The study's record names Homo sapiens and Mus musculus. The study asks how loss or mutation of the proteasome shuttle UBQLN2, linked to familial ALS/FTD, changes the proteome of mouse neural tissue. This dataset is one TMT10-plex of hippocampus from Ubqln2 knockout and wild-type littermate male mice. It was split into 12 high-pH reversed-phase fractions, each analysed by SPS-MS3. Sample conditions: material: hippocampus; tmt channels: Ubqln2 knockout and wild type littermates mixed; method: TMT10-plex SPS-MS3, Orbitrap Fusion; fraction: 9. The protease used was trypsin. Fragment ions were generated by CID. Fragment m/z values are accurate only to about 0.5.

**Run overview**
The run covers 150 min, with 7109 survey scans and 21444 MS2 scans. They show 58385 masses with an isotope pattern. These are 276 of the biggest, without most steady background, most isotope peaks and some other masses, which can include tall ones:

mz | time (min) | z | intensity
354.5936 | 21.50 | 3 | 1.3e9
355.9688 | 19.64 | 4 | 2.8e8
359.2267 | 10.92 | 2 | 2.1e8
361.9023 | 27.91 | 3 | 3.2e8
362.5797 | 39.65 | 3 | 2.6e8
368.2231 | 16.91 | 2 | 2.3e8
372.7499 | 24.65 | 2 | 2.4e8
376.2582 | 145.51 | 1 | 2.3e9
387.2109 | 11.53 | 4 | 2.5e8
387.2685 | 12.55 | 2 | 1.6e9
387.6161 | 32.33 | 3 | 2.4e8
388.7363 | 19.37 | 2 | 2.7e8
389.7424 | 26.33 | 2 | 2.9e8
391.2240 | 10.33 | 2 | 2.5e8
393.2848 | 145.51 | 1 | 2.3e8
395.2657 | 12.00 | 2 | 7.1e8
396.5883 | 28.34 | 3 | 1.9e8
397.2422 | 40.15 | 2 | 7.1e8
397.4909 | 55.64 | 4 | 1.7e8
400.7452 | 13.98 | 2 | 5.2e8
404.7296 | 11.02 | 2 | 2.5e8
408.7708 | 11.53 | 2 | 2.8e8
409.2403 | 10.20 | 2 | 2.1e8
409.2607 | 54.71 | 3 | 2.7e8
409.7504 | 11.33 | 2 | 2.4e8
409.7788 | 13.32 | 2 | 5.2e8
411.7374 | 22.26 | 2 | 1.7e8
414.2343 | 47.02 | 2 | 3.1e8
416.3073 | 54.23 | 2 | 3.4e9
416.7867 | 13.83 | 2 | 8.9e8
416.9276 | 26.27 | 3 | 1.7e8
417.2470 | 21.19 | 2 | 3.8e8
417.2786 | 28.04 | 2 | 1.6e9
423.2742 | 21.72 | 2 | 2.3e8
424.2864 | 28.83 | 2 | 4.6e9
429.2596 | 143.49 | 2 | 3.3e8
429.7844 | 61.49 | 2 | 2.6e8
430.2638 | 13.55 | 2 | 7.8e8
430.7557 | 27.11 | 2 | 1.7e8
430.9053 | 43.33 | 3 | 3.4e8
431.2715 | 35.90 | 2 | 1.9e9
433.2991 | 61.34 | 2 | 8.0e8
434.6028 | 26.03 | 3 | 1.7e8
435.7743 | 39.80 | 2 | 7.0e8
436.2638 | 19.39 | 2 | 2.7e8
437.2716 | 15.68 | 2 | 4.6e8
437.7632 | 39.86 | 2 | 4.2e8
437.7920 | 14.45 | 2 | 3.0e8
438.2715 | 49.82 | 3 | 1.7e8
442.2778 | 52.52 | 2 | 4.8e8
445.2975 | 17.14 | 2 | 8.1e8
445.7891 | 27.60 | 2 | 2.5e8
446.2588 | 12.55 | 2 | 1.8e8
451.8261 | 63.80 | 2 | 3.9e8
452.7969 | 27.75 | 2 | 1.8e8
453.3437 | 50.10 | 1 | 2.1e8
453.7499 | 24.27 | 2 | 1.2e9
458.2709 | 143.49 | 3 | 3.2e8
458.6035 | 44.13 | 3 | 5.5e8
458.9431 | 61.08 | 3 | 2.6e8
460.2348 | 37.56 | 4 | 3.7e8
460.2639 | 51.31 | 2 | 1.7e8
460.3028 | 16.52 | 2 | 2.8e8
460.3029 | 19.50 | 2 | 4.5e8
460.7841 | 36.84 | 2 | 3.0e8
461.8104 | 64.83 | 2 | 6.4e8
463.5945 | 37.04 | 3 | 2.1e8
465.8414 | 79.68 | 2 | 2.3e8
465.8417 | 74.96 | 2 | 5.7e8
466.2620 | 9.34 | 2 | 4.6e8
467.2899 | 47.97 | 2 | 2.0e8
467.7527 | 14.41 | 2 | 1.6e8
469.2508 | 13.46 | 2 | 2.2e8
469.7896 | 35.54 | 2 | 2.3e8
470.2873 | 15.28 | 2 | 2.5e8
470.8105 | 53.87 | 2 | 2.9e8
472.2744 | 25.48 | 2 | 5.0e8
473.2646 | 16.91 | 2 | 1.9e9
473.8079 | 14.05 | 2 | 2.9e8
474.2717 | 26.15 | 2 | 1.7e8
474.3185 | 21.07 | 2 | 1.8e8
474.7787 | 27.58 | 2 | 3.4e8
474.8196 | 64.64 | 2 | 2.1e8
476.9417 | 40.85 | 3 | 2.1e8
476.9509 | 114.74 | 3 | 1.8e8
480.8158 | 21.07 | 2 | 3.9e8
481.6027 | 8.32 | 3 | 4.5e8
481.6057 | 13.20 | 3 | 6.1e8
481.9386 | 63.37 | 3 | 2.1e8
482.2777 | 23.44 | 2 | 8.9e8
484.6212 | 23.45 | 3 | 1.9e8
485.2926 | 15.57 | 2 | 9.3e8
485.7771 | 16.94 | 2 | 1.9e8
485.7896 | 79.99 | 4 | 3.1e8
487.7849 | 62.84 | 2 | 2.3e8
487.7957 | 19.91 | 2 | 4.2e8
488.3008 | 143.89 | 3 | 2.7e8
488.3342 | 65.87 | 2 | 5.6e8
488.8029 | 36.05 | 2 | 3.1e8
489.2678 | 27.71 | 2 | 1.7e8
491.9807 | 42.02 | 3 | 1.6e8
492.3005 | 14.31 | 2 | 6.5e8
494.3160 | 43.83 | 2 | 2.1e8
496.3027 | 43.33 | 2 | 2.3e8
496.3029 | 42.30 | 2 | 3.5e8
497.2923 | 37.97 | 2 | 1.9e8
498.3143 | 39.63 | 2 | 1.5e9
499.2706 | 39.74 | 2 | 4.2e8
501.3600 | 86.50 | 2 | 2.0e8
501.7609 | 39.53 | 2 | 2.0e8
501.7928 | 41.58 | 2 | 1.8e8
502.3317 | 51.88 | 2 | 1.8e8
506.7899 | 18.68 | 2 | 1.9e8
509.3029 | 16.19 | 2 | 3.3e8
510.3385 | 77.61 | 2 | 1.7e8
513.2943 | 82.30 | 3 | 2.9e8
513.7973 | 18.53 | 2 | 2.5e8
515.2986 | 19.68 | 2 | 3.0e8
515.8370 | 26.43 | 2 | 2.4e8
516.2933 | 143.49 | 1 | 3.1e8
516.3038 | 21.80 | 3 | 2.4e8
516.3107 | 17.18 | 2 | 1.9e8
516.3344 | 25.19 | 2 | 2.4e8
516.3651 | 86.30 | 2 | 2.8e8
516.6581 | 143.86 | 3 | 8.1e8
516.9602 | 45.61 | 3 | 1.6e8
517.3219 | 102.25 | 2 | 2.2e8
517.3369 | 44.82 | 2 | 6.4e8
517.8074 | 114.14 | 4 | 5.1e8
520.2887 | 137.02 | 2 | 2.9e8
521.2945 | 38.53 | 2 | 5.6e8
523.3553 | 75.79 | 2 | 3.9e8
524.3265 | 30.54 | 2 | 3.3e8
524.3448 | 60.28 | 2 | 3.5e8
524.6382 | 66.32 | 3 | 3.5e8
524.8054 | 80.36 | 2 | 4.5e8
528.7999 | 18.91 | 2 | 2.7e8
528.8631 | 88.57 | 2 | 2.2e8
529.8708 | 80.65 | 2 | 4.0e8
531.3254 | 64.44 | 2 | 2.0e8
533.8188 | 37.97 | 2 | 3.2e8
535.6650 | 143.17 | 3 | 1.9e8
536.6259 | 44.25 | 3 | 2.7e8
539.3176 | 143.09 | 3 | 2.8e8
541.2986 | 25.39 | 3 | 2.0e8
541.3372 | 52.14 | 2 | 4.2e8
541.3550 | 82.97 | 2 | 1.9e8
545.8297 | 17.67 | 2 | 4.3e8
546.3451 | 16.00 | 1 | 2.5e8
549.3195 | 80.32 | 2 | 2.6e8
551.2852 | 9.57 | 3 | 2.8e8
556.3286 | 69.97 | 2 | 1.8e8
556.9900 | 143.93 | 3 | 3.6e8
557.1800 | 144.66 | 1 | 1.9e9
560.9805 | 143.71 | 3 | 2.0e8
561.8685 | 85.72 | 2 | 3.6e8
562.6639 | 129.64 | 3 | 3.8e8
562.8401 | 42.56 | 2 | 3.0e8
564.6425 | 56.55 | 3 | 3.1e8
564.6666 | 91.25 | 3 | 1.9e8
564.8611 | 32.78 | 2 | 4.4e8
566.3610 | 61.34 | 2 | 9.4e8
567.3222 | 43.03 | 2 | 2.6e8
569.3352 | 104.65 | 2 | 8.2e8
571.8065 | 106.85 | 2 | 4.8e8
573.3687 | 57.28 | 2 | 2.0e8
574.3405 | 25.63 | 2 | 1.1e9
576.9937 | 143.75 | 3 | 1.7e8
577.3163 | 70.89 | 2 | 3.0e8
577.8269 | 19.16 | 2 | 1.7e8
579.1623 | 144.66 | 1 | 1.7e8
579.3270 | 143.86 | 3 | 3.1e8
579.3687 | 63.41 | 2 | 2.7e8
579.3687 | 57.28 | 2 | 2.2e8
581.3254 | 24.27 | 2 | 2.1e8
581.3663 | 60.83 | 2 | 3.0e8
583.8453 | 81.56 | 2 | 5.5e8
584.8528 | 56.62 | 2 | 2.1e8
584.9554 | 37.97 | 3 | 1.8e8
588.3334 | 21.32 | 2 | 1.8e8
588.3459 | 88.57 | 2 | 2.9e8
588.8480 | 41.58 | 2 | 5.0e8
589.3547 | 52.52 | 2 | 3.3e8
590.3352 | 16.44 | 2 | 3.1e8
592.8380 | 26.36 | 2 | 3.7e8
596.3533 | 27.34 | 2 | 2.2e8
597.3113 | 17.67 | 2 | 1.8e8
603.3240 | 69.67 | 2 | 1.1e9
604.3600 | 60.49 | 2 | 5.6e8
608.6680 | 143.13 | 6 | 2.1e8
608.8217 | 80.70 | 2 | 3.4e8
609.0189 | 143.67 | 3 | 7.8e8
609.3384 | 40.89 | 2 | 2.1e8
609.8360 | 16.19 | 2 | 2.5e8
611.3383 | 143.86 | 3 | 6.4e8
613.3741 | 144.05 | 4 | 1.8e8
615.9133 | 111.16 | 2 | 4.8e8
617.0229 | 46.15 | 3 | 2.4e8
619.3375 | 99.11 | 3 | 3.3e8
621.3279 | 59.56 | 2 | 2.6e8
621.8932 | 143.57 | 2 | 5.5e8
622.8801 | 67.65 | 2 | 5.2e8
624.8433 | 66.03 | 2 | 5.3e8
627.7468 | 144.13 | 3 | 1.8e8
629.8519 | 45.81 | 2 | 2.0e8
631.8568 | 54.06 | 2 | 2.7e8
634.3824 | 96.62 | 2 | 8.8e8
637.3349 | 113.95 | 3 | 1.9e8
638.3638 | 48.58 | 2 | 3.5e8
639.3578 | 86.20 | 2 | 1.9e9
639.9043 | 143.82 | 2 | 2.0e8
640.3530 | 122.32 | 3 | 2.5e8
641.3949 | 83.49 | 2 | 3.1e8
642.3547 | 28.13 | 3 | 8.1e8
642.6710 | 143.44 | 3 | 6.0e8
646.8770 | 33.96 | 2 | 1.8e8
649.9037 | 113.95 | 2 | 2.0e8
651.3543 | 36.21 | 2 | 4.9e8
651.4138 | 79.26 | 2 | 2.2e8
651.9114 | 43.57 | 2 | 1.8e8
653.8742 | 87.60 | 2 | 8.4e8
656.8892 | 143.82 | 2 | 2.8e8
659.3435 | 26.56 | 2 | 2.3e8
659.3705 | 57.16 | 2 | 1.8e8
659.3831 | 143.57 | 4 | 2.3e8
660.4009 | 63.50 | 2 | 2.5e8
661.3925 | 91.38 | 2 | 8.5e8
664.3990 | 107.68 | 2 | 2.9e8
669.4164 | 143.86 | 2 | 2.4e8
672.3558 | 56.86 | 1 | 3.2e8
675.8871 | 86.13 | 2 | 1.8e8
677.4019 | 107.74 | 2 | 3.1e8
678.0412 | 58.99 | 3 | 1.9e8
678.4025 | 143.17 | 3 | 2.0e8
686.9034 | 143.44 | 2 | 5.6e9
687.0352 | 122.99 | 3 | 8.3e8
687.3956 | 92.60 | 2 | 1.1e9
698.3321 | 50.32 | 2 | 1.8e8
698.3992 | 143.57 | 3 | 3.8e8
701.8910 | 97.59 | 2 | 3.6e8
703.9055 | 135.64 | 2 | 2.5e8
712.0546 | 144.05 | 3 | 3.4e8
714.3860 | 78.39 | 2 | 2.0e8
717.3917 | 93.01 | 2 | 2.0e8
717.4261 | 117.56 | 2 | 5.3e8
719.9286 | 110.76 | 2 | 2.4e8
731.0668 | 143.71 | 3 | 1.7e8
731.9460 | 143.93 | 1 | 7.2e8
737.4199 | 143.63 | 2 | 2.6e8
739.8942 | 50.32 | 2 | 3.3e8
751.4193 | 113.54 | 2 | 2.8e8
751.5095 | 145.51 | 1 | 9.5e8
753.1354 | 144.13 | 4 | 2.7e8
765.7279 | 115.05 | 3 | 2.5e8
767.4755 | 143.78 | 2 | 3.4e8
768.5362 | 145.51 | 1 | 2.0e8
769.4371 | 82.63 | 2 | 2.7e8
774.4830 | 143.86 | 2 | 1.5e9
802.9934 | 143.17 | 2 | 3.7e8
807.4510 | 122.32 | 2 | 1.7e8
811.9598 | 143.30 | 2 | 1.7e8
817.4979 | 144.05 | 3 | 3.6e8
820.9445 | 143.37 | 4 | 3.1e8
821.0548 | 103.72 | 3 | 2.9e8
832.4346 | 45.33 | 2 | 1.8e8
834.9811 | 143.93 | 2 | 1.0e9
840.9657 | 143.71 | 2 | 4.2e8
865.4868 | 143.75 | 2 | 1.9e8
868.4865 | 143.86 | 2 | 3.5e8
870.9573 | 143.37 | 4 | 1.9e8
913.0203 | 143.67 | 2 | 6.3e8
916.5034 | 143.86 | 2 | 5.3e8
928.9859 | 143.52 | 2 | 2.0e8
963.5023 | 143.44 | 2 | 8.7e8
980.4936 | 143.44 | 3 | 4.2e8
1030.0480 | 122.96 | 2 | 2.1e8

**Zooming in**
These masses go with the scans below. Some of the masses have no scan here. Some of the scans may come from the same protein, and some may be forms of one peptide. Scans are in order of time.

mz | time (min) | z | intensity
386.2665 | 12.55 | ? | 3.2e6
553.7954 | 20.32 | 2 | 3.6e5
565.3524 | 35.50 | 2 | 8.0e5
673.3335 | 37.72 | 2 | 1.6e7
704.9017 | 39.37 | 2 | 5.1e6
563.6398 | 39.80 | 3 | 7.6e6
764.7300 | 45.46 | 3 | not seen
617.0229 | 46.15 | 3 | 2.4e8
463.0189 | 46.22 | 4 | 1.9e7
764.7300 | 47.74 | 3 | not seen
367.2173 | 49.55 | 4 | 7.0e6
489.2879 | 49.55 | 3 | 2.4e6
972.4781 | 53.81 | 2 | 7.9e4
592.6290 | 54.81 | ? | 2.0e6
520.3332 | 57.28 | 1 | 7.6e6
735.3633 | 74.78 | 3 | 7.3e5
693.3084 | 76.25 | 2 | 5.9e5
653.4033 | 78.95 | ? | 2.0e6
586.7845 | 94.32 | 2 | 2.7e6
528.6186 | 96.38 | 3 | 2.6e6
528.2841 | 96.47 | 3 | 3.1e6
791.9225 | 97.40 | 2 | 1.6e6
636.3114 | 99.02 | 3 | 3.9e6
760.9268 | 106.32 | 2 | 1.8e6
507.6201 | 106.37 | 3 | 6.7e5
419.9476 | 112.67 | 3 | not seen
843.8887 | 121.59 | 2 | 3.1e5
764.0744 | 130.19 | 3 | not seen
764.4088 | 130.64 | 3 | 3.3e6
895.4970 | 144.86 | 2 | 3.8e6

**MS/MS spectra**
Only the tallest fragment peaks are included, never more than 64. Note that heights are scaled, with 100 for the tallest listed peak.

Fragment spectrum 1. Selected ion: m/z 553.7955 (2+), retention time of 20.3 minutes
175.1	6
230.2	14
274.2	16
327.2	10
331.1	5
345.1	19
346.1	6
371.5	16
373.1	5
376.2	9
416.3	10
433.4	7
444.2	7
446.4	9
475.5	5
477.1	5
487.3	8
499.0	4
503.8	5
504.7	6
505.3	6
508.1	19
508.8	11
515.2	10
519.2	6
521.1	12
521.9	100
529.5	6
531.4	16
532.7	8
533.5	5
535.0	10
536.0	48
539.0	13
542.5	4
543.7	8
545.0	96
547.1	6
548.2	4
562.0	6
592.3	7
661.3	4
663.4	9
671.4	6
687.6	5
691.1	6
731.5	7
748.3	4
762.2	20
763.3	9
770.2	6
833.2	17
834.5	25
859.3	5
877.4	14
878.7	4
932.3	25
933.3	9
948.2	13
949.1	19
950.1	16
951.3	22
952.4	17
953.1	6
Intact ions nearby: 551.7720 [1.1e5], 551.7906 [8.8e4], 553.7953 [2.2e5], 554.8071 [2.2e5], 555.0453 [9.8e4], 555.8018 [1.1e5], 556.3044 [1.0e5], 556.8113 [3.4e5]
Peptide: (tmt)-DVASC(cam)AVR
Estimated confidence: strong
Protein: Synaptotagmin-16 (Syt16, Q7TN83)
Matched peaks: y1 175.1; y2 274.2; y5 592.3; y6 663.4; b2 444.2; b3 515.2; b6 833.2; b7 932.3; a2 416.3; a3 487.3; y3 or b1 345.1; b5 or y7 762.2; prec-H2O²⁺ 545.0; b7 13C 933.3

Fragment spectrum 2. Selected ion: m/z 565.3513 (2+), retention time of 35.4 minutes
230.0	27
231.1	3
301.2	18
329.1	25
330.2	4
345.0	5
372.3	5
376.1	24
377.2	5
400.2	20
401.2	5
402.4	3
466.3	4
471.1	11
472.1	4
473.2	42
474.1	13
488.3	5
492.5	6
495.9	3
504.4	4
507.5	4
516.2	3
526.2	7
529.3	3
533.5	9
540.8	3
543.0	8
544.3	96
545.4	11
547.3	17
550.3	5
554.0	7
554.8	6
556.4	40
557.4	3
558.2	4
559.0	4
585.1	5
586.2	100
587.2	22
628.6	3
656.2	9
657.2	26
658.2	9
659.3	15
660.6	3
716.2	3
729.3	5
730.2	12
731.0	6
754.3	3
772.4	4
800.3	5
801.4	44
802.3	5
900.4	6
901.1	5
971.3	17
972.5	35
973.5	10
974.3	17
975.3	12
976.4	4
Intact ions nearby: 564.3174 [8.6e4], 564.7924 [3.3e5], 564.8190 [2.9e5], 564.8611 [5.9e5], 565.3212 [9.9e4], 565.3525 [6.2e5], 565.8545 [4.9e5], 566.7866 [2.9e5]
Peptide: (tmt)-VAAN(deam)APK(tmt)
Estimated confidence: very strong
Protein: Clathrin heavy chain 1 (Cltc, Q68FD5)
Matched peaks: y1 376.1; y2 473.2; y3 544.3; y4 659.3; y5 730.2; y6 801.4; b1 329.1; b2 400.2; b3 471.1; b4 586.2; b5 657.2; b6 754.3; y3-H2O 526.2; a1 301.2; a4 558.2; prec-H2O²⁺ 556.4; y1 13C 377.2; b3 13C 472.1; y2 13C 474.1; y3 13C 545.4; b4 13C 587.2; b5 13C 658.2; y5 13C 731.0; y6 13C 802.3

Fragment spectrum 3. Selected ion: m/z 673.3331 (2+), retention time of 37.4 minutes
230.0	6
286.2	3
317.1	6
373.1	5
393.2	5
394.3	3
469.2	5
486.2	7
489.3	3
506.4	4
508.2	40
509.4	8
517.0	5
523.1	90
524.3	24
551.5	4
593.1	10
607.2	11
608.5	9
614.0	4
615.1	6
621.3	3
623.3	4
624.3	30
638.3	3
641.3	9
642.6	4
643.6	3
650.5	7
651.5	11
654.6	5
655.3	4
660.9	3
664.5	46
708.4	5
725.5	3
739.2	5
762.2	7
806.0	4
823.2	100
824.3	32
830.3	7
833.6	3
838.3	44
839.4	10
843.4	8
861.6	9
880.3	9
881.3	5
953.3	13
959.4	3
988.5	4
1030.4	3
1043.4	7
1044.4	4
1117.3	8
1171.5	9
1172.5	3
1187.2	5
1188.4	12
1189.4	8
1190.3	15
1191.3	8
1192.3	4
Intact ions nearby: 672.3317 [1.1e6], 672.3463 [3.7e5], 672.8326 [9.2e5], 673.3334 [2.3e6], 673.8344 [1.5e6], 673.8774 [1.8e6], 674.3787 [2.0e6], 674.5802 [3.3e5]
Peptide: (tmt)-YDVTDGYQR
Estimated confidence: very strong
Protein: Metabotropic glutamate receptor 5 (Grm5, Q3UVX5)
Matched peaks: y4 523.1; y6 739.2; y7 838.3; y8 953.3; b1 393.2; b2 508.2; b3 607.2; b4 708.4; b5 823.2; b6 880.3; b7 1043.4; b8 1171.5; prec-H2O²⁺ 664.5; y4 13C 524.3; b5 13C 824.3; y7 13C 839.4; b6 13C 881.3; b7 13C 1044.4; b8 13C 1172.5

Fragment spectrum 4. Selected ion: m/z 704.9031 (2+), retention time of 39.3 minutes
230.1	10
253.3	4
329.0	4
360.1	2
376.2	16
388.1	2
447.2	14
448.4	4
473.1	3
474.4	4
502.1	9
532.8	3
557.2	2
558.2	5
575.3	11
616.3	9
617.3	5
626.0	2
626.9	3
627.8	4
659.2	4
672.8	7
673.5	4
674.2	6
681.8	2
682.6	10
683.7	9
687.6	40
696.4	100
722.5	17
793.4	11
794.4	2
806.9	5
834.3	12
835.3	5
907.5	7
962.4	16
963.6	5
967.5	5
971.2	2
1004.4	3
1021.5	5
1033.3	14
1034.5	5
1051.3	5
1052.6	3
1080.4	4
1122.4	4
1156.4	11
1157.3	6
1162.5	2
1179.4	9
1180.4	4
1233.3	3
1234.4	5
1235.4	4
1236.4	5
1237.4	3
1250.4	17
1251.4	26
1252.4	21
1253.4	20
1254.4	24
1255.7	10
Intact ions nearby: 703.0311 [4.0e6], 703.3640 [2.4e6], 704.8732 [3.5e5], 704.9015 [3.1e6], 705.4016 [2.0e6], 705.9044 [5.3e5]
Peptide: (tmt)-GTNNAFQAK(tmt)
Estimated confidence: very strong
Protein: Dual 3',5'-cyclic-AMP and -GMP phosphodiesterase 11A (Pde11a, P0C1Q2)
Matched peaks: y1 376.2; y2 447.2; y3 575.3; y4 722.5; y5 793.4; y6 907.5; y7 1021.5; y8 1122.4; b2 388.1; b3 502.1; b4 616.3; b5 687.6; b6 834.3; b7 962.4; b8 1033.3; y3-NH3 558.2; y7-NH3 1004.4; a2 360.1; a3 474.4; y5 13C 794.4; b6 13C 835.3; b8 13C 1034.5

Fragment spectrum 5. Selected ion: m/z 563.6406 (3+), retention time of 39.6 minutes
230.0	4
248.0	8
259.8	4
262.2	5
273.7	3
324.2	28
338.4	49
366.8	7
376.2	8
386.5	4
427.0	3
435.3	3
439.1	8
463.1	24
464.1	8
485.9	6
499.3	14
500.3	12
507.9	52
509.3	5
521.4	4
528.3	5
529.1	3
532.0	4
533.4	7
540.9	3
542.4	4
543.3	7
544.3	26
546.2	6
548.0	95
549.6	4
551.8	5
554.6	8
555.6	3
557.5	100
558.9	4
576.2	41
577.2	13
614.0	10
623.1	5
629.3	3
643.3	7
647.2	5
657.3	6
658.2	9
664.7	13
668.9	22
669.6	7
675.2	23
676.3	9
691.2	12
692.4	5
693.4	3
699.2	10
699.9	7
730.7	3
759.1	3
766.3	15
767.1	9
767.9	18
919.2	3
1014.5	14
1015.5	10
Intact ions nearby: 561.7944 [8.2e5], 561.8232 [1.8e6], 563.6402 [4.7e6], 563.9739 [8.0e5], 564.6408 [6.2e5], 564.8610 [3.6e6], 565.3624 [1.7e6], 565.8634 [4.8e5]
Peptide: (tmt)-RC(cam)EPPEDISK(tmt)
Estimated confidence: very strong
Protein: MAP7 domain-containing protein 2 (Map7d2, A2AG50)
Matched peaks: y1 376.2; y2 463.1; y3 576.2; y4 691.2; y7 1014.5; y7²⁺ 507.9; b2 546.2; b3 675.2; b3²⁺ 338.4; b5²⁺ 435.3; b8²⁺ 614.0; b3-NH3 658.2; b7-H2O²⁺ 548.0; a3 647.2; y2 13C 464.1; y3 13C 577.2; b3 13C 676.3; y4 13C 692.4; y7 13C 1015.5

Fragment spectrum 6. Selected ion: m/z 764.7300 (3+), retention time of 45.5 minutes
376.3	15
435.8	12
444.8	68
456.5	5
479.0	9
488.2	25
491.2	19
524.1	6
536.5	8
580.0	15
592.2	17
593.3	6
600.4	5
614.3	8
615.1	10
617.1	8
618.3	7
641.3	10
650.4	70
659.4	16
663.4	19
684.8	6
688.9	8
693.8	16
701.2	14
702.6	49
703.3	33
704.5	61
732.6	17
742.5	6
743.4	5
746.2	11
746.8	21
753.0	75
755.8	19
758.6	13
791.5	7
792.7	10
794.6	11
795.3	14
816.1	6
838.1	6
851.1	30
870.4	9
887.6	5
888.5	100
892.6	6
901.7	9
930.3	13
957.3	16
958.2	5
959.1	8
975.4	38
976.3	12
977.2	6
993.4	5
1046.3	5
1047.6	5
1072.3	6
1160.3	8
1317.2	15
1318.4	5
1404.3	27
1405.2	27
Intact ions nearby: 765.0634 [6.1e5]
Peptide: (tmt)-TN(deam)ATSPGVNSSASPQATDK(tmt)
Estimated confidence: moderate
Lower-ranked matches: (tmt)-TNATSPGVN(deam)SSASPQATDK(tmt) (very weak)
The peaks do not settle the modification site.
Protein: SLIT-ROBO Rho GTPase-activating protein 2 (Srgap2, Q91Z67)
Matched peaks (best match): y1 376.3; y2 491.2; y3 592.2; y4 663.4; y5 791.5; y6²⁺ 444.8; y7 975.4; y7²⁺ 488.2; y8 1046.3; y13²⁺ 746.2; y14²⁺ 794.6; y15²⁺ 838.1; b9 1072.3; b10²⁺ 580.0; b13²⁺ 702.6; b16²⁺ 851.1; b17²⁺ 901.7; b18²⁺ 959.1; y6-H2O 870.4; b12-H2O²⁺ 650.4; b13-H2O²⁺ 693.8; b14-H2O²⁺ 742.5; b17-H2O²⁺ 892.6; a8 930.3; y6 or y16²⁺ 888.5; prec-H2O³⁺ 758.6; y3 13C 593.3; y7 13C 976.3

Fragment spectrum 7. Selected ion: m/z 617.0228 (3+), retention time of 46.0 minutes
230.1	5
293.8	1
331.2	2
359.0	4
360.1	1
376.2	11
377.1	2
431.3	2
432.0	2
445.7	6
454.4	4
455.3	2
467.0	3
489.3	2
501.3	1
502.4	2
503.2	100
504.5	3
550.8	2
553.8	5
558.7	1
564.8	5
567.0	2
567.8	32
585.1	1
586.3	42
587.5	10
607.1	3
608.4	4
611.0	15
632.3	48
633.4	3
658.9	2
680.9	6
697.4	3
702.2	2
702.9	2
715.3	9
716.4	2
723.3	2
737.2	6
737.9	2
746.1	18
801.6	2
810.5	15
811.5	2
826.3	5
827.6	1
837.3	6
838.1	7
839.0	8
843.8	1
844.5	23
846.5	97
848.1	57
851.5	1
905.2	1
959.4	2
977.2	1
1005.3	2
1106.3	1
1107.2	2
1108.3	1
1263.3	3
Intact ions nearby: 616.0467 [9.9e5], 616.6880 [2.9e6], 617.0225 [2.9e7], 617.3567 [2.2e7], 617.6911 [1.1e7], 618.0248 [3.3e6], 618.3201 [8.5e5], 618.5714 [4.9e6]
Peptide: (tmt)-ESSK(tmt)DEEPLK(tmt)
Estimated confidence: very strong
Protein: Microtubule-associated protein 2 (Map2, P20357)
Matched peaks: y1 376.2; y2 489.3; y3 586.3; y4 715.3; y5 844.5; y6 959.4; y9²⁺ 746.1; b1 359.0; b4²⁺ 445.7; b5²⁺ 503.2; b6²⁺ 567.8; b7²⁺ 632.3; b8²⁺ 680.9; a1 331.2; prec-H2O³⁺ 611.0; b1 13C 360.1; y1 13C 377.1; y4 13C 716.4

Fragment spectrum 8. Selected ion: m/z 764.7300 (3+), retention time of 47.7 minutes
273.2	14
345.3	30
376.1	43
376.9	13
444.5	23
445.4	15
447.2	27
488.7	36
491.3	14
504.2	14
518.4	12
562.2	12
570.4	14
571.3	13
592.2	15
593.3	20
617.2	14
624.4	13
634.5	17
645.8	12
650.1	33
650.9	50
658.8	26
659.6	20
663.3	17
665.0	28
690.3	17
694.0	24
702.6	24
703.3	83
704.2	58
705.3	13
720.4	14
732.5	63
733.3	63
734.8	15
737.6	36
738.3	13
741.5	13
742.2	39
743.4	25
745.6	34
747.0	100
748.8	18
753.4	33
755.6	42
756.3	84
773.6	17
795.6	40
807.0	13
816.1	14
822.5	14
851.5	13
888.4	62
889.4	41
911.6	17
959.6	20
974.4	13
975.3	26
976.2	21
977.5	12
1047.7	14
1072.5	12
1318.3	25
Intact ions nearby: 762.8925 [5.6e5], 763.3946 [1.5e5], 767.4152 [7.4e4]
Peptide: (tmt)-TNATSPGVN(deam)SSASPQATDK(tmt)
Estimated confidence: moderate
Lower-ranked matches: (tmt)-TNATSPGVNSSASPQ(deam)ATDK(tmt) (very weak); (tmt)-TN(deam)ATSPGVNSSASPQATDK(tmt) (very weak)
The peaks do not settle the modification site.
Protein: SLIT-ROBO Rho GTPase-activating protein 2 (Srgap2, Q91Z67)
Matched peaks (best match): y1 376.1; y2 491.3; y3 592.2; y4 663.3; y6 888.4; y7 975.3; b4 617.2; b9 1072.5; b13²⁺ 702.6; b12-H2O²⁺ 650.1; b13-H2O²⁺ 694.0; b14-H2O²⁺ 742.2; y1 13C 376.9; y6 13C 889.4; y7 13C 976.2

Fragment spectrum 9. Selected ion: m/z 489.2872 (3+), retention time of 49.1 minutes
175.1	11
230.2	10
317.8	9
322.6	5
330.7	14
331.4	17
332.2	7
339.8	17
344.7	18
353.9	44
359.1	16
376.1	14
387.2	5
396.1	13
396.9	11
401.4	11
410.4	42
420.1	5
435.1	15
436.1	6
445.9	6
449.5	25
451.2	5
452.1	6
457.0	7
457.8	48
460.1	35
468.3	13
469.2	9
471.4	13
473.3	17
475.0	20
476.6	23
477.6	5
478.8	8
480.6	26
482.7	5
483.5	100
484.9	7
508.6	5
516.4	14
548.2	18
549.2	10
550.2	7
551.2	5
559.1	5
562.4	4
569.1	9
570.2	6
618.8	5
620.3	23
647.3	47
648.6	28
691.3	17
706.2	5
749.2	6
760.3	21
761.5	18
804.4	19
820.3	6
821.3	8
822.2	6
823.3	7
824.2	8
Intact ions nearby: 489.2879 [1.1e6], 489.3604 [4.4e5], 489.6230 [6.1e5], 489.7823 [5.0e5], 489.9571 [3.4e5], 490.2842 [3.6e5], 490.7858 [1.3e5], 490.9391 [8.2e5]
Peptide: (tmt)-THTHIVIPYR
Estimated confidence: very strong
Protein: Amyloid-beta precursor protein (App, P12023)
Matched peaks: y1 175.1; y3 435.1; y4 548.2; y5 647.3; y6 760.3; y7²⁺ 449.5; b2 468.3; b3 569.1; b4 706.2; b4²⁺ 353.9; b5²⁺ 410.4; b6²⁺ 460.1; b7²⁺ 516.4; b5-H2O²⁺ 401.4; b7³⁺ or b4-H2O²⁺ 344.7; prec-H2O³⁺ 483.5

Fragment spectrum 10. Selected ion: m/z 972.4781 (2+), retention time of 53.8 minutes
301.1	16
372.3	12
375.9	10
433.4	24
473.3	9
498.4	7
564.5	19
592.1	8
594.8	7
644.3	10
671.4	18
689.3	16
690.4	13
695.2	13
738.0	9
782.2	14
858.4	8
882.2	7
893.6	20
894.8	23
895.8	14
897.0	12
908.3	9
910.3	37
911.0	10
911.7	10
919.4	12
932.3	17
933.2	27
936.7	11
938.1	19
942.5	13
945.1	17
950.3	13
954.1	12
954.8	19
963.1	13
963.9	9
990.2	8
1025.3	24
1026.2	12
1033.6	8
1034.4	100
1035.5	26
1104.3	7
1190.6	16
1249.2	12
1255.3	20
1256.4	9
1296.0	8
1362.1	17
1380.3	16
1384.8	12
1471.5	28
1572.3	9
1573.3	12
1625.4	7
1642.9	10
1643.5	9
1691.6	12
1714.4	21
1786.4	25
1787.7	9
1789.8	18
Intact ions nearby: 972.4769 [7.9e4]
Peptide: (tmt)-AATSETEDQSMMGK(tmt)
Estimated confidence: very strong
Protein: Potassium voltage-gated channel subfamily KQT member 3 (Kcnq3, Q8K3F6)
Matched peaks: y1 375.9; y2 433.4; y4 695.2; y5 782.2; y6 910.3; y7 1025.3; y9 1255.3; y11 1471.5; y13 1643.5; b1 301.1; b2 372.3; b3 473.3; b5 689.3; b7 919.4; b8 1034.4; b10 1249.2; b11 1380.3; y13-H2O 1625.4; y7 13C 1026.2; b8 13C 1035.5; y9 13C 1256.4

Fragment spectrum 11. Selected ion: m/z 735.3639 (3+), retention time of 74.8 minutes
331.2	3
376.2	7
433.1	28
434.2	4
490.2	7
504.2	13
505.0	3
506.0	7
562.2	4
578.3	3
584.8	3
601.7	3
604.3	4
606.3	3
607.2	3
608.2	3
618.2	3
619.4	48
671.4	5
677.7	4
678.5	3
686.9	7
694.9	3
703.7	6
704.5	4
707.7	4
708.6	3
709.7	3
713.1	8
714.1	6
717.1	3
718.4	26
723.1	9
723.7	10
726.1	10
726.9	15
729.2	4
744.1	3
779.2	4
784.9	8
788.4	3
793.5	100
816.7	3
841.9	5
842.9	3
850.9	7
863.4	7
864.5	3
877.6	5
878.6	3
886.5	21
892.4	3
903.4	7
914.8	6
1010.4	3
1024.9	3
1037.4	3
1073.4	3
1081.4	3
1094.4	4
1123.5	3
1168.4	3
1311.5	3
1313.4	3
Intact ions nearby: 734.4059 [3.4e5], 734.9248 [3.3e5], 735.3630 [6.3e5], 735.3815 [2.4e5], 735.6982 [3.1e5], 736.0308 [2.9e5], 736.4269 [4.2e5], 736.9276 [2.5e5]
Peptide: (tmt)-VSDFGQM(ox)ASGM(ox)NVDAGK(tmt)
Estimated confidence: very strong
Protein: Microtubule-associated protein 2 (Map2, P20357)
Matched peaks: y1 376.2; y2 433.1; y3 504.2; y4 619.4; y5 718.4; y9 1123.5; y9²⁺ 562.2; y11²⁺ 671.4; b6 863.4; b7 1010.4; b9²⁺ 584.8; b11²⁺ 686.9; b13²⁺ 793.5; b14²⁺ 850.9; b15²⁺ 886.5; y2 13C 434.2; y3 13C 505.0; b6 13C 864.5

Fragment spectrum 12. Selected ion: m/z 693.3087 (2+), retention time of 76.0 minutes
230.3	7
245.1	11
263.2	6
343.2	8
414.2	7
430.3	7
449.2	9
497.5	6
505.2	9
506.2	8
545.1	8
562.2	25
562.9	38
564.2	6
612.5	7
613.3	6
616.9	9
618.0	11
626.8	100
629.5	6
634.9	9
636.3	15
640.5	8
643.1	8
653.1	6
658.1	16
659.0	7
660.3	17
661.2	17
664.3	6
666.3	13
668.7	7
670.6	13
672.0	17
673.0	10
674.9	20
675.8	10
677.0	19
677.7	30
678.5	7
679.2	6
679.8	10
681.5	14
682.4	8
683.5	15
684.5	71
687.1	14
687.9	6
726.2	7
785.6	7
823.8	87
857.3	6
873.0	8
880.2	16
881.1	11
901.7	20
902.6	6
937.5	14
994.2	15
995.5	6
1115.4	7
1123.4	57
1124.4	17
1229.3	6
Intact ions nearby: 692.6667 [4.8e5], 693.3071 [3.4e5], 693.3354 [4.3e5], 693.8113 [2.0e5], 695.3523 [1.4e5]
Peptide: (tmt)-LADMYGGGEED
Estimated confidence: very strong
Protein: Cadherin-4 (Cdh4, P39038)
Matched peaks: y4 449.2; y6 562.9; y7 726.2; y8 857.3; b1 343.2; b2 414.2; b4 660.3; b6 880.2; b7 937.5; b8 994.2; b9 1123.4; y6-H2O 545.1; prec-H2O²⁺ 684.5; b6 13C 881.1; b9 13C 1124.4

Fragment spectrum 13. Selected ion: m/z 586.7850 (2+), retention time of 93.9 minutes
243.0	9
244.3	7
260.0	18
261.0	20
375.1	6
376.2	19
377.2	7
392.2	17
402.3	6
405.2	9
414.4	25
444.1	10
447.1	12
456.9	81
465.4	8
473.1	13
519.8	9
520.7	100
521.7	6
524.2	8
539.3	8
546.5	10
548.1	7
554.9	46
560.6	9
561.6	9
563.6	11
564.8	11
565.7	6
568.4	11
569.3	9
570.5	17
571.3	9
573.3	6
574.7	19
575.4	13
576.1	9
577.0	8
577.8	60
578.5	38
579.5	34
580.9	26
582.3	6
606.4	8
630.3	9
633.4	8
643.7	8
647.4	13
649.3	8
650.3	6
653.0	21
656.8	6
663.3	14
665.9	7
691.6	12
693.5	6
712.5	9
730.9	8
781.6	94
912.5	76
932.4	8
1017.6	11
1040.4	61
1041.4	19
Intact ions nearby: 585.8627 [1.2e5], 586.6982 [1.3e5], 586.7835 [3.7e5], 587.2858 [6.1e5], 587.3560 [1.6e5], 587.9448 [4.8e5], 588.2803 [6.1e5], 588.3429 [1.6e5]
Peptide: (tmt)-FFEQMQN
Estimated confidence: very strong
Protein: Amyloid-beta precursor protein (App, P12023)
Matched peaks: y2 261.0; y3 392.2; y5 649.3; b2 524.2; b4 781.6; b5 912.5; b6 1040.4; y3-NH3 375.1; prec-H2O²⁺ 577.8; b6 13C 1041.4

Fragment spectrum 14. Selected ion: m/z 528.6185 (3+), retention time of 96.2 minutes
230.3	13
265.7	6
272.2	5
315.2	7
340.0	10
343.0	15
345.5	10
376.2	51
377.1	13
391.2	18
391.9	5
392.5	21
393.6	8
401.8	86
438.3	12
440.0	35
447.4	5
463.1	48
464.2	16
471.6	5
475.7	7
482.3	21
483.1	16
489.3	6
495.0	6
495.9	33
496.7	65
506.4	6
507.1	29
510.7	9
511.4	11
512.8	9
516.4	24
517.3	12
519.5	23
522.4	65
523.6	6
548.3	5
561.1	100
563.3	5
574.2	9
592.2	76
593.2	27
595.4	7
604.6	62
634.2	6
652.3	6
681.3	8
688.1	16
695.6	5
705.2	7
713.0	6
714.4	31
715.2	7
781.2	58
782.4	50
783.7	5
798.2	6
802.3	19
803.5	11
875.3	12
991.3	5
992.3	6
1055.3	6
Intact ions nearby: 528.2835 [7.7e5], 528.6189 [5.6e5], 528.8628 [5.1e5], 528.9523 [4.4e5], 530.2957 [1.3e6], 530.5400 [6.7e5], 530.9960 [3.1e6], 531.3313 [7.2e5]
Peptide: (tmt)-M(ox)PC(cam)FPIESK(tmt) at M+1
Estimated confidence: very strong
Protein: Microtubule-associated protein 2 (Map2, P20357)
Matched peaks: y1 376.2; y2 463.1; y3 592.2; y4 705.2; y5 802.3; y5²⁺ 401.8; y6²⁺ 475.7; b3 634.2; b4 781.2; b4²⁺ 391.2; b5²⁺ 440.0; b6 991.3; b6²⁺ 496.7; b7²⁺ 561.1; b8²⁺ 604.6; y3-H2O 574.2; prec-H2O³⁺ 522.4; y2 13C 464.2; y3 13C 593.2; y5 13C 803.5

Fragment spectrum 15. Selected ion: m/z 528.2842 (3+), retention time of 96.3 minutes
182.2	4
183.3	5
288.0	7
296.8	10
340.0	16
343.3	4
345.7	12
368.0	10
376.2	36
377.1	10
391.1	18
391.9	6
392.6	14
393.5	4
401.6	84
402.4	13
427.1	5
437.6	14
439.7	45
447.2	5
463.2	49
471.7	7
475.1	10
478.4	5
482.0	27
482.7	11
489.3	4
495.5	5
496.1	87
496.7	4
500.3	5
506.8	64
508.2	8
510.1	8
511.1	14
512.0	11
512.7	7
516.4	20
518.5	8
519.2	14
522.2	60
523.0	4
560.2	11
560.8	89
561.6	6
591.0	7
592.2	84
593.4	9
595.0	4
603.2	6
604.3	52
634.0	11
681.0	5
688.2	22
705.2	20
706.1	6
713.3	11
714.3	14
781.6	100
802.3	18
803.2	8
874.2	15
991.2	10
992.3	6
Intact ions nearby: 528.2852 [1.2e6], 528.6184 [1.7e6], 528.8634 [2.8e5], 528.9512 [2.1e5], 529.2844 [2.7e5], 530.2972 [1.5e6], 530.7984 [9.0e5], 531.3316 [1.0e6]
Peptide: (tmt)-M(ox)PC(cam)FPIESK(tmt)
Estimated confidence: very strong
Protein: Microtubule-associated protein 2 (Map2, P20357)
Matched peaks: y1 376.2; y2 463.2; y3 592.2; y3²⁺ 296.8; y4 705.2; y5 802.3; y5²⁺ 401.6; y6²⁺ 475.1; b4²⁺ 391.1; b5²⁺ 439.7; b6 991.2; b6²⁺ 496.1; b7²⁺ 560.8; y5-H2O²⁺ 392.6; b8²⁺ or y8²⁺ 604.3; prec-H2O³⁺ 522.2; y4 13C 706.1; y5 13C 803.2; b6 13C 992.3

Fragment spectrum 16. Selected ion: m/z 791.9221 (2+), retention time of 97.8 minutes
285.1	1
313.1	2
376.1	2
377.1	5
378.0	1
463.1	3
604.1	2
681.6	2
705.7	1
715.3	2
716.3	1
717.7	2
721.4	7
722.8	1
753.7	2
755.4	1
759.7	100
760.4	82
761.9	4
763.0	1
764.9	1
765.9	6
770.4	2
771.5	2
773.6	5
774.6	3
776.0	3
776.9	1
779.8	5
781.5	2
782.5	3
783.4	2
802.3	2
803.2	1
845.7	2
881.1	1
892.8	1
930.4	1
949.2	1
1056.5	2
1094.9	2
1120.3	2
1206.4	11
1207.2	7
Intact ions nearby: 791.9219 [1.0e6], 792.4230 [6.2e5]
Peptide: (tmt)-M(ox)PC(cam)FPIESK(tmt)
Estimated confidence: strong
Protein: Microtubule-associated protein 2 (Map2, P20357)
Matched peaks: y2 463.1; y5 802.3; y8 1206.4; b1 377.1; b1 13C 378.0; y5 13C 803.2

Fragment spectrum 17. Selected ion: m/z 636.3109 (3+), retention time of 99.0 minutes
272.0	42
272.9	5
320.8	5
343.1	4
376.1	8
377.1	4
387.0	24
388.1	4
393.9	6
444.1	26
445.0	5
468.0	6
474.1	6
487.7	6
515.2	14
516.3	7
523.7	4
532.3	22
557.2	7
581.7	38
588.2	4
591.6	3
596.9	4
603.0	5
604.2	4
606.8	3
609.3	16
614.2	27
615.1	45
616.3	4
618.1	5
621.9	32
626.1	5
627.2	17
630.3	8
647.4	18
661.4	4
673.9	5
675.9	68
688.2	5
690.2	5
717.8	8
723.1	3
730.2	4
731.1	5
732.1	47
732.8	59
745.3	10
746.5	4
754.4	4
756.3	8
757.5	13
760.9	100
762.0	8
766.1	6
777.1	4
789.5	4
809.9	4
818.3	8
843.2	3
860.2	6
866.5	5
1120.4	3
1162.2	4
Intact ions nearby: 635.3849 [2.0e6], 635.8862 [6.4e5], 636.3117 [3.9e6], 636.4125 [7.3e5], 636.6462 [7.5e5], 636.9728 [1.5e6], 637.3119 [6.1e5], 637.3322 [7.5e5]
Peptide: (tmt)-NEMATSEAVMGLGDPR
Estimated confidence: very strong
Protein: Gamma-aminobutyric acid receptor subunit beta-2 (Gabrb2, P63137)
Matched peaks: y2 272.0; y3 387.0; y4 444.1; y5 557.2; y6 614.2; y7 745.3; y14²⁺ 717.8; b8²⁺ 532.3; b9²⁺ 581.7; b10²⁺ 647.4; b11²⁺ 675.9; b12²⁺ 732.8; b13²⁺ 760.9; b14²⁺ 818.3; y3 13C 388.1; y4 13C 445.0; y7 13C 746.5

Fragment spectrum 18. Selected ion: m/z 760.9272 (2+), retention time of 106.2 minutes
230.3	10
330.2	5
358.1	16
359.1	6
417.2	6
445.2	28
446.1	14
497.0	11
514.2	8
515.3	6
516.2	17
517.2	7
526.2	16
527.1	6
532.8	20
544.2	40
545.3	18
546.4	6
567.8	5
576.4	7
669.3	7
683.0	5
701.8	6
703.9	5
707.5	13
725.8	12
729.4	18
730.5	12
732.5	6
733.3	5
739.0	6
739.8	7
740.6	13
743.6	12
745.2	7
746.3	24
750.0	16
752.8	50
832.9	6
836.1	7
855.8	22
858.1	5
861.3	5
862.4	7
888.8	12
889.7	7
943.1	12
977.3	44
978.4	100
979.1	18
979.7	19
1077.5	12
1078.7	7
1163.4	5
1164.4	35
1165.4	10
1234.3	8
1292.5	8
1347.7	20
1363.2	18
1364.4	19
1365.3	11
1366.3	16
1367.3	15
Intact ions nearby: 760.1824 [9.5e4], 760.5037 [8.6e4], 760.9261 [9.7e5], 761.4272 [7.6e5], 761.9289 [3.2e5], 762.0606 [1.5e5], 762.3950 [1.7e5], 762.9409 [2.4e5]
Peptide: (tmt)-QSVPYGMAAVIR
Estimated confidence: strong
Protein: Junctophilin-3 (Jph3, Q9ET77)
Matched peaks: y9 977.3; y11 1163.4; b1 358.1; b2 445.2; b3 544.2; b6 861.3; y8-H2O 862.4; b3-H2O 526.2; a1 330.2; a2 417.2; a3 516.2; prec-NH3²⁺ 752.8; b3 13C 545.3

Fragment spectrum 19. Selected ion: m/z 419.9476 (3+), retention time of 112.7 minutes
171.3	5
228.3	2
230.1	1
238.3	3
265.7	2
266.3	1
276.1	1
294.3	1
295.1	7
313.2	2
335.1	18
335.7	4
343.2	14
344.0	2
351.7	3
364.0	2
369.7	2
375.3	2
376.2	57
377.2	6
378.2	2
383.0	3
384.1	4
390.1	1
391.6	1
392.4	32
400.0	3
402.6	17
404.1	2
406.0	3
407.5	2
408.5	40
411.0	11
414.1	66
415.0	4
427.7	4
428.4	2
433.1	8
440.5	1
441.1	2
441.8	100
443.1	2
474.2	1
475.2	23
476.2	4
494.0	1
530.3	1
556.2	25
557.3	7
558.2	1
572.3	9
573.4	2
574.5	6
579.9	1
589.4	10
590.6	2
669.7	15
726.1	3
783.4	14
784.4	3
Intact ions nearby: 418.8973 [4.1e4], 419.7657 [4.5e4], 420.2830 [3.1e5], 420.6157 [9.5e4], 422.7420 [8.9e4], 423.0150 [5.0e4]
Peptide: (tmt)-LVNLNVK(tmt)
Estimated confidence: strong
Lower-ranked matches: (tmt)-IVNLNVK(tmt) (very weak)
I/L variants: identical fragment masses.
Protein: Polypyrimidine tract-binding protein 2 (Ptbp2, Q91Z31) (or a close relative)
Matched peaks (best match): y1 376.2; y2 475.2; y2²⁺ 238.3; y3 589.4; y3²⁺ 295.1; y4²⁺ 351.7; y5²⁺ 408.5; b1 343.2; b3 556.2; b4²⁺ 335.1; b5 783.4; b5²⁺ 392.4; b6²⁺ 441.8; y3-NH3 572.3; y1 13C 377.2; y2 13C 476.2; b3 13C 557.3; y3-NH3 13C 573.4; b5 13C 784.4

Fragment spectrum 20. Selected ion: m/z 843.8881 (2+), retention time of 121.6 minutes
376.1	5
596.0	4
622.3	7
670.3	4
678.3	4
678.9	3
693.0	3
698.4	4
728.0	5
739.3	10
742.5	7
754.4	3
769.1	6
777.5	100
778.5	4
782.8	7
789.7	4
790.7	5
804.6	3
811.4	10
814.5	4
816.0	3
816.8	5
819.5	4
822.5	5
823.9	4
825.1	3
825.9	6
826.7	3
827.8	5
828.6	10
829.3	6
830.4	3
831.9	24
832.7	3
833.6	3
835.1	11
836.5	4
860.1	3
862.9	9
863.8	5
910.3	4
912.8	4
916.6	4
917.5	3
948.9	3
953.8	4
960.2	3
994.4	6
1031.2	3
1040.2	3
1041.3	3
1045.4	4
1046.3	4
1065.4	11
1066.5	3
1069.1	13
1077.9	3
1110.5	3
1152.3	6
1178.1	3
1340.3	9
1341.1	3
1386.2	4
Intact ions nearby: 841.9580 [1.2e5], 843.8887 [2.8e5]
Peptide: (tmt)-VSDFGQMASGMNVD
Estimated confidence: moderate
Protein: Microtubule-associated protein 2 (Map2, P20357), if the peptide is right
Matched peaks: y6 622.3; b4 678.3; b7 994.4; b8 1065.4; b9 1152.3; b11 or y13-H2O 1340.3; prec-H2O²⁺ 835.1; b8 13C 1066.5

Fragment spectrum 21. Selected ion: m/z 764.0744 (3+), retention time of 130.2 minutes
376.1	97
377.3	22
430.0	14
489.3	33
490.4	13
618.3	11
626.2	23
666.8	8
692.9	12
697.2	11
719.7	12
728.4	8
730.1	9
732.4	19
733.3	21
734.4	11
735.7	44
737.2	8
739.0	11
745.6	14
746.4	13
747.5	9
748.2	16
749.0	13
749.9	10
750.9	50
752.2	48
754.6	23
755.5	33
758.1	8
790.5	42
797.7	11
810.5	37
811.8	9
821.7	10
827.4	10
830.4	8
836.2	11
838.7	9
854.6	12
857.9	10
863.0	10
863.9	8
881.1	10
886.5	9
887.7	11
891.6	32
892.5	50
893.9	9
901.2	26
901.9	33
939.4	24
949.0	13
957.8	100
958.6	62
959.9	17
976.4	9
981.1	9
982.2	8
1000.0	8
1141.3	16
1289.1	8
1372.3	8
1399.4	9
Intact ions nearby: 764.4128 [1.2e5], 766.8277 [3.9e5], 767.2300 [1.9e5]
Peptide: (tmt)-SLPVALESDEETGDELK(tmt)
Estimated confidence: very strong
Protein: Junctophilin-3 (Jph3, Q9ET77)
Matched peaks: y1 376.1; y2 489.3; y3 618.3; y4 733.3; y5 790.5; y6 891.6; y12²⁺ 797.7; b2 430.0; b4 626.2; b5 697.2; b6 810.5; b7 939.4; b9 1141.3; b11 1399.4; b12²⁺ 750.9; b15²⁺ 901.9; b16²⁺ 957.8; b15-H2O²⁺ 892.5; b16-H2O²⁺ 949.0; prec-H2O³⁺ 758.1; y1 13C 377.3; y2 13C 490.4; y4 13C 734.4

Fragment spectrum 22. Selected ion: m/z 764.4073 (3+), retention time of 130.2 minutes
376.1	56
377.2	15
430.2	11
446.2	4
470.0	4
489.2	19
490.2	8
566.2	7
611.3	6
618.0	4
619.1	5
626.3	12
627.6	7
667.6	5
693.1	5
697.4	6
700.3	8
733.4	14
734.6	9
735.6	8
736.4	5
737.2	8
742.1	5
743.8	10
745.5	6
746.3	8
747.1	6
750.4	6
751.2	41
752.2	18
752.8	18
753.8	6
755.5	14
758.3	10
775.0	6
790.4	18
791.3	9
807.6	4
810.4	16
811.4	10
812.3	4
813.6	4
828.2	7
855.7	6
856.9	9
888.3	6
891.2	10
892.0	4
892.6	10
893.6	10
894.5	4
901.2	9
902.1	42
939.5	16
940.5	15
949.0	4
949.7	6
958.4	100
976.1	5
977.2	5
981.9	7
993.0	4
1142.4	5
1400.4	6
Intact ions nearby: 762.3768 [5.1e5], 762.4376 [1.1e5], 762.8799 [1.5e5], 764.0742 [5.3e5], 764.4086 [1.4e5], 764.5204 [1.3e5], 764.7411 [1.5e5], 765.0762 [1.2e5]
Peptide: (tmt)-SLPVALESDEETGDELK(tmt) at M+1
Estimated confidence: very strong
Protein: Junctophilin-3 (Jph3, Q9ET77)
Matched peaks: y1 376.1; y2 489.2; y4 733.4; y5 790.4; y6²⁺ 446.2; b2 430.2; b4 626.3; b5 697.4; b6 810.4; b7 939.5; b11²⁺ 700.3; b12²⁺ 751.2; b15²⁺ 901.2; b16²⁺ 958.4; y8-H2O²⁺ 566.2; b15-H2O²⁺ 892.6; b16-H2O²⁺ 949.0; prec-H2O³⁺ 758.3; y1 13C 377.2; y2 13C 490.2; y4 13C 734.6; y5 13C 791.3; b6 13C 811.4

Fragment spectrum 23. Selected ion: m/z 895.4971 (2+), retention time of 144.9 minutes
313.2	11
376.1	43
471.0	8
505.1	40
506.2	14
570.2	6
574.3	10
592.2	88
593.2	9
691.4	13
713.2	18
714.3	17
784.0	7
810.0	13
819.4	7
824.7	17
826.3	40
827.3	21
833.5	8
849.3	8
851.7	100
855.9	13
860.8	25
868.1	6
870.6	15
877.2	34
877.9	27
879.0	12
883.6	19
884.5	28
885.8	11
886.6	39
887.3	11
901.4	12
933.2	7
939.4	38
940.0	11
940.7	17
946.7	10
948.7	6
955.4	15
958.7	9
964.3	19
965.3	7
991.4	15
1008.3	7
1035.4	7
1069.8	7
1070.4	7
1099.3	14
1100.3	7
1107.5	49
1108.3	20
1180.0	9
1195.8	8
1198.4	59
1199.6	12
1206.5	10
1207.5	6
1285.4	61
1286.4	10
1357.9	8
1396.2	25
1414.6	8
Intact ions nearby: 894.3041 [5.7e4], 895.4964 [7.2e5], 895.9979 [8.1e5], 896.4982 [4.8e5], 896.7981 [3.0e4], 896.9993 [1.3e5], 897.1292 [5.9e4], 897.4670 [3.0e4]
Peptide: (ac)-SDILLELLC(cam)VSEK(tmt)
Estimated confidence: very strong
Protein: Inositol polyphosphate 1-phosphatase (Inpp1, P49442)
Matched peaks: y1 376.1; y2 505.1; y3 592.2; y4 691.4; y6 964.3; y8 1206.5; b4 471.0; b6 713.2; b7 826.3; b8 939.4; b9 1099.3; b10 1198.4; b11 1285.4; b12 1414.6; prec-H2O²⁺ 886.6; y2 13C 506.2; y3 13C 593.2; b7 13C 827.3; y6 13C 965.3; b9 13C 1100.3; b10 13C 1199.6; y8 13C 1207.5; b11 13C 1286.4

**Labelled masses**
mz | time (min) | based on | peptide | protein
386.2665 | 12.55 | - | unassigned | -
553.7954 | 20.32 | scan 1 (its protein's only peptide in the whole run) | (tmt)-DVASC(cam)AVR | Syt16 (rests on one peptide)
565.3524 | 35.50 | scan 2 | (tmt)-VAAN(deam)APK(tmt) | Cltc
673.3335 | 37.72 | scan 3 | (tmt)-YDVTDGYQR | Grm5
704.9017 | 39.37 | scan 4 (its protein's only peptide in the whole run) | (tmt)-GTNNAFQAK(tmt) | Pde11a (rests on one peptide)
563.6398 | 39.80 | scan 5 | (tmt)-RC(cam)EPPEDISK(tmt) | Map7d2
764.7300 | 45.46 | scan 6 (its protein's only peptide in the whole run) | (tmt)-TN(deam)ATSPGVNSSASPQATDK(tmt) (site uncertain) | Srgap2 (rests on one peptide)
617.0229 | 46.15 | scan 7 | (tmt)-ESSK(tmt)DEEPLK(tmt) | Map2
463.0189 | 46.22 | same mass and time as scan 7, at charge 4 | (tmt)-ESSK(tmt)DEEPLK(tmt) | Map2
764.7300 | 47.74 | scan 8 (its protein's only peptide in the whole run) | (tmt)-TNATSPGVN(deam)SSASPQATDK(tmt) (site uncertain) | Srgap2 (rests on one peptide)
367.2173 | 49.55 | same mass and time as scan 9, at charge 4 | (tmt)-THTHIVIPYR | App
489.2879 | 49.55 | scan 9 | (tmt)-THTHIVIPYR | App
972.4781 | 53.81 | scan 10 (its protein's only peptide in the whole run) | (tmt)-AATSETEDQSMMGK(tmt) | Kcnq3 (rests on one peptide)
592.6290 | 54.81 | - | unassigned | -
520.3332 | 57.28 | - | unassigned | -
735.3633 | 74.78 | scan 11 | (tmt)-VSDFGQM(ox)ASGM(ox)NVDAGK(tmt) | Map2
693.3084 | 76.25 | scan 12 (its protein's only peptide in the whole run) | (tmt)-LADMYGGGEED | Cdh4 (rests on one peptide)
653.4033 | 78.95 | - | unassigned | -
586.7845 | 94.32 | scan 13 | (tmt)-FFEQMQN | App
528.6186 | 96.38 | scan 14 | (tmt)-M(ox)PC(cam)FPIESK(tmt) at M+1 | Map2
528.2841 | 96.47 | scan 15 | (tmt)-M(ox)PC(cam)FPIESK(tmt) | Map2
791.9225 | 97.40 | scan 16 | (tmt)-M(ox)PC(cam)FPIESK(tmt) | Map2
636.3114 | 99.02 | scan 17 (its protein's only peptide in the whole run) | (tmt)-NEMATSEAVMGLGDPR | Gabrb2 (rests on one peptide)
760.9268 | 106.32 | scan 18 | (tmt)-QSVPYGMAAVIR | Jph3
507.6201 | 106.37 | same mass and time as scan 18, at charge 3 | (tmt)-QSVPYGMAAVIR | Jph3
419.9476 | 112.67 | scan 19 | (tmt)-LVNLNVK(tmt) | Ptbp2 (or a close relative)
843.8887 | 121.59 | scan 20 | (tmt)-VSDFGQMASGMNVD (uncertain) | Map2, if the peptide is right
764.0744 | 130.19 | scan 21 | (tmt)-SLPVALESDEETGDELK(tmt) | Jph3
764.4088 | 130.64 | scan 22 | (tmt)-SLPVALESDEETGDELK(tmt) at M+1 | Jph3
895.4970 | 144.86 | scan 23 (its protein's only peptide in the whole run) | (ac)-SDILLELLC(cam)VSEK(tmt) | Inpp1 (rests on one peptide)

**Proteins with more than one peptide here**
- Scans 7, 11, 14, 15 and 16: 3 peptides of Microtubule-associated protein 2 (Map2, P20357). These scans cover residues 363-372, 757-765 and 1056-1072 of its 1828 residues. Scan 20 may belong here too.
- Scans 9 and 13: 2 peptides of Amyloid-beta precursor protein (App, P12023). These scans cover residues 107-116 and 764-770 of its 770 residues.
- Scans 18, 21 and 22: 2 peptides of Junctophilin-3 (Jph3, Q9ET77). These scans cover residues 146-157 and 699-715 of its 744 residues.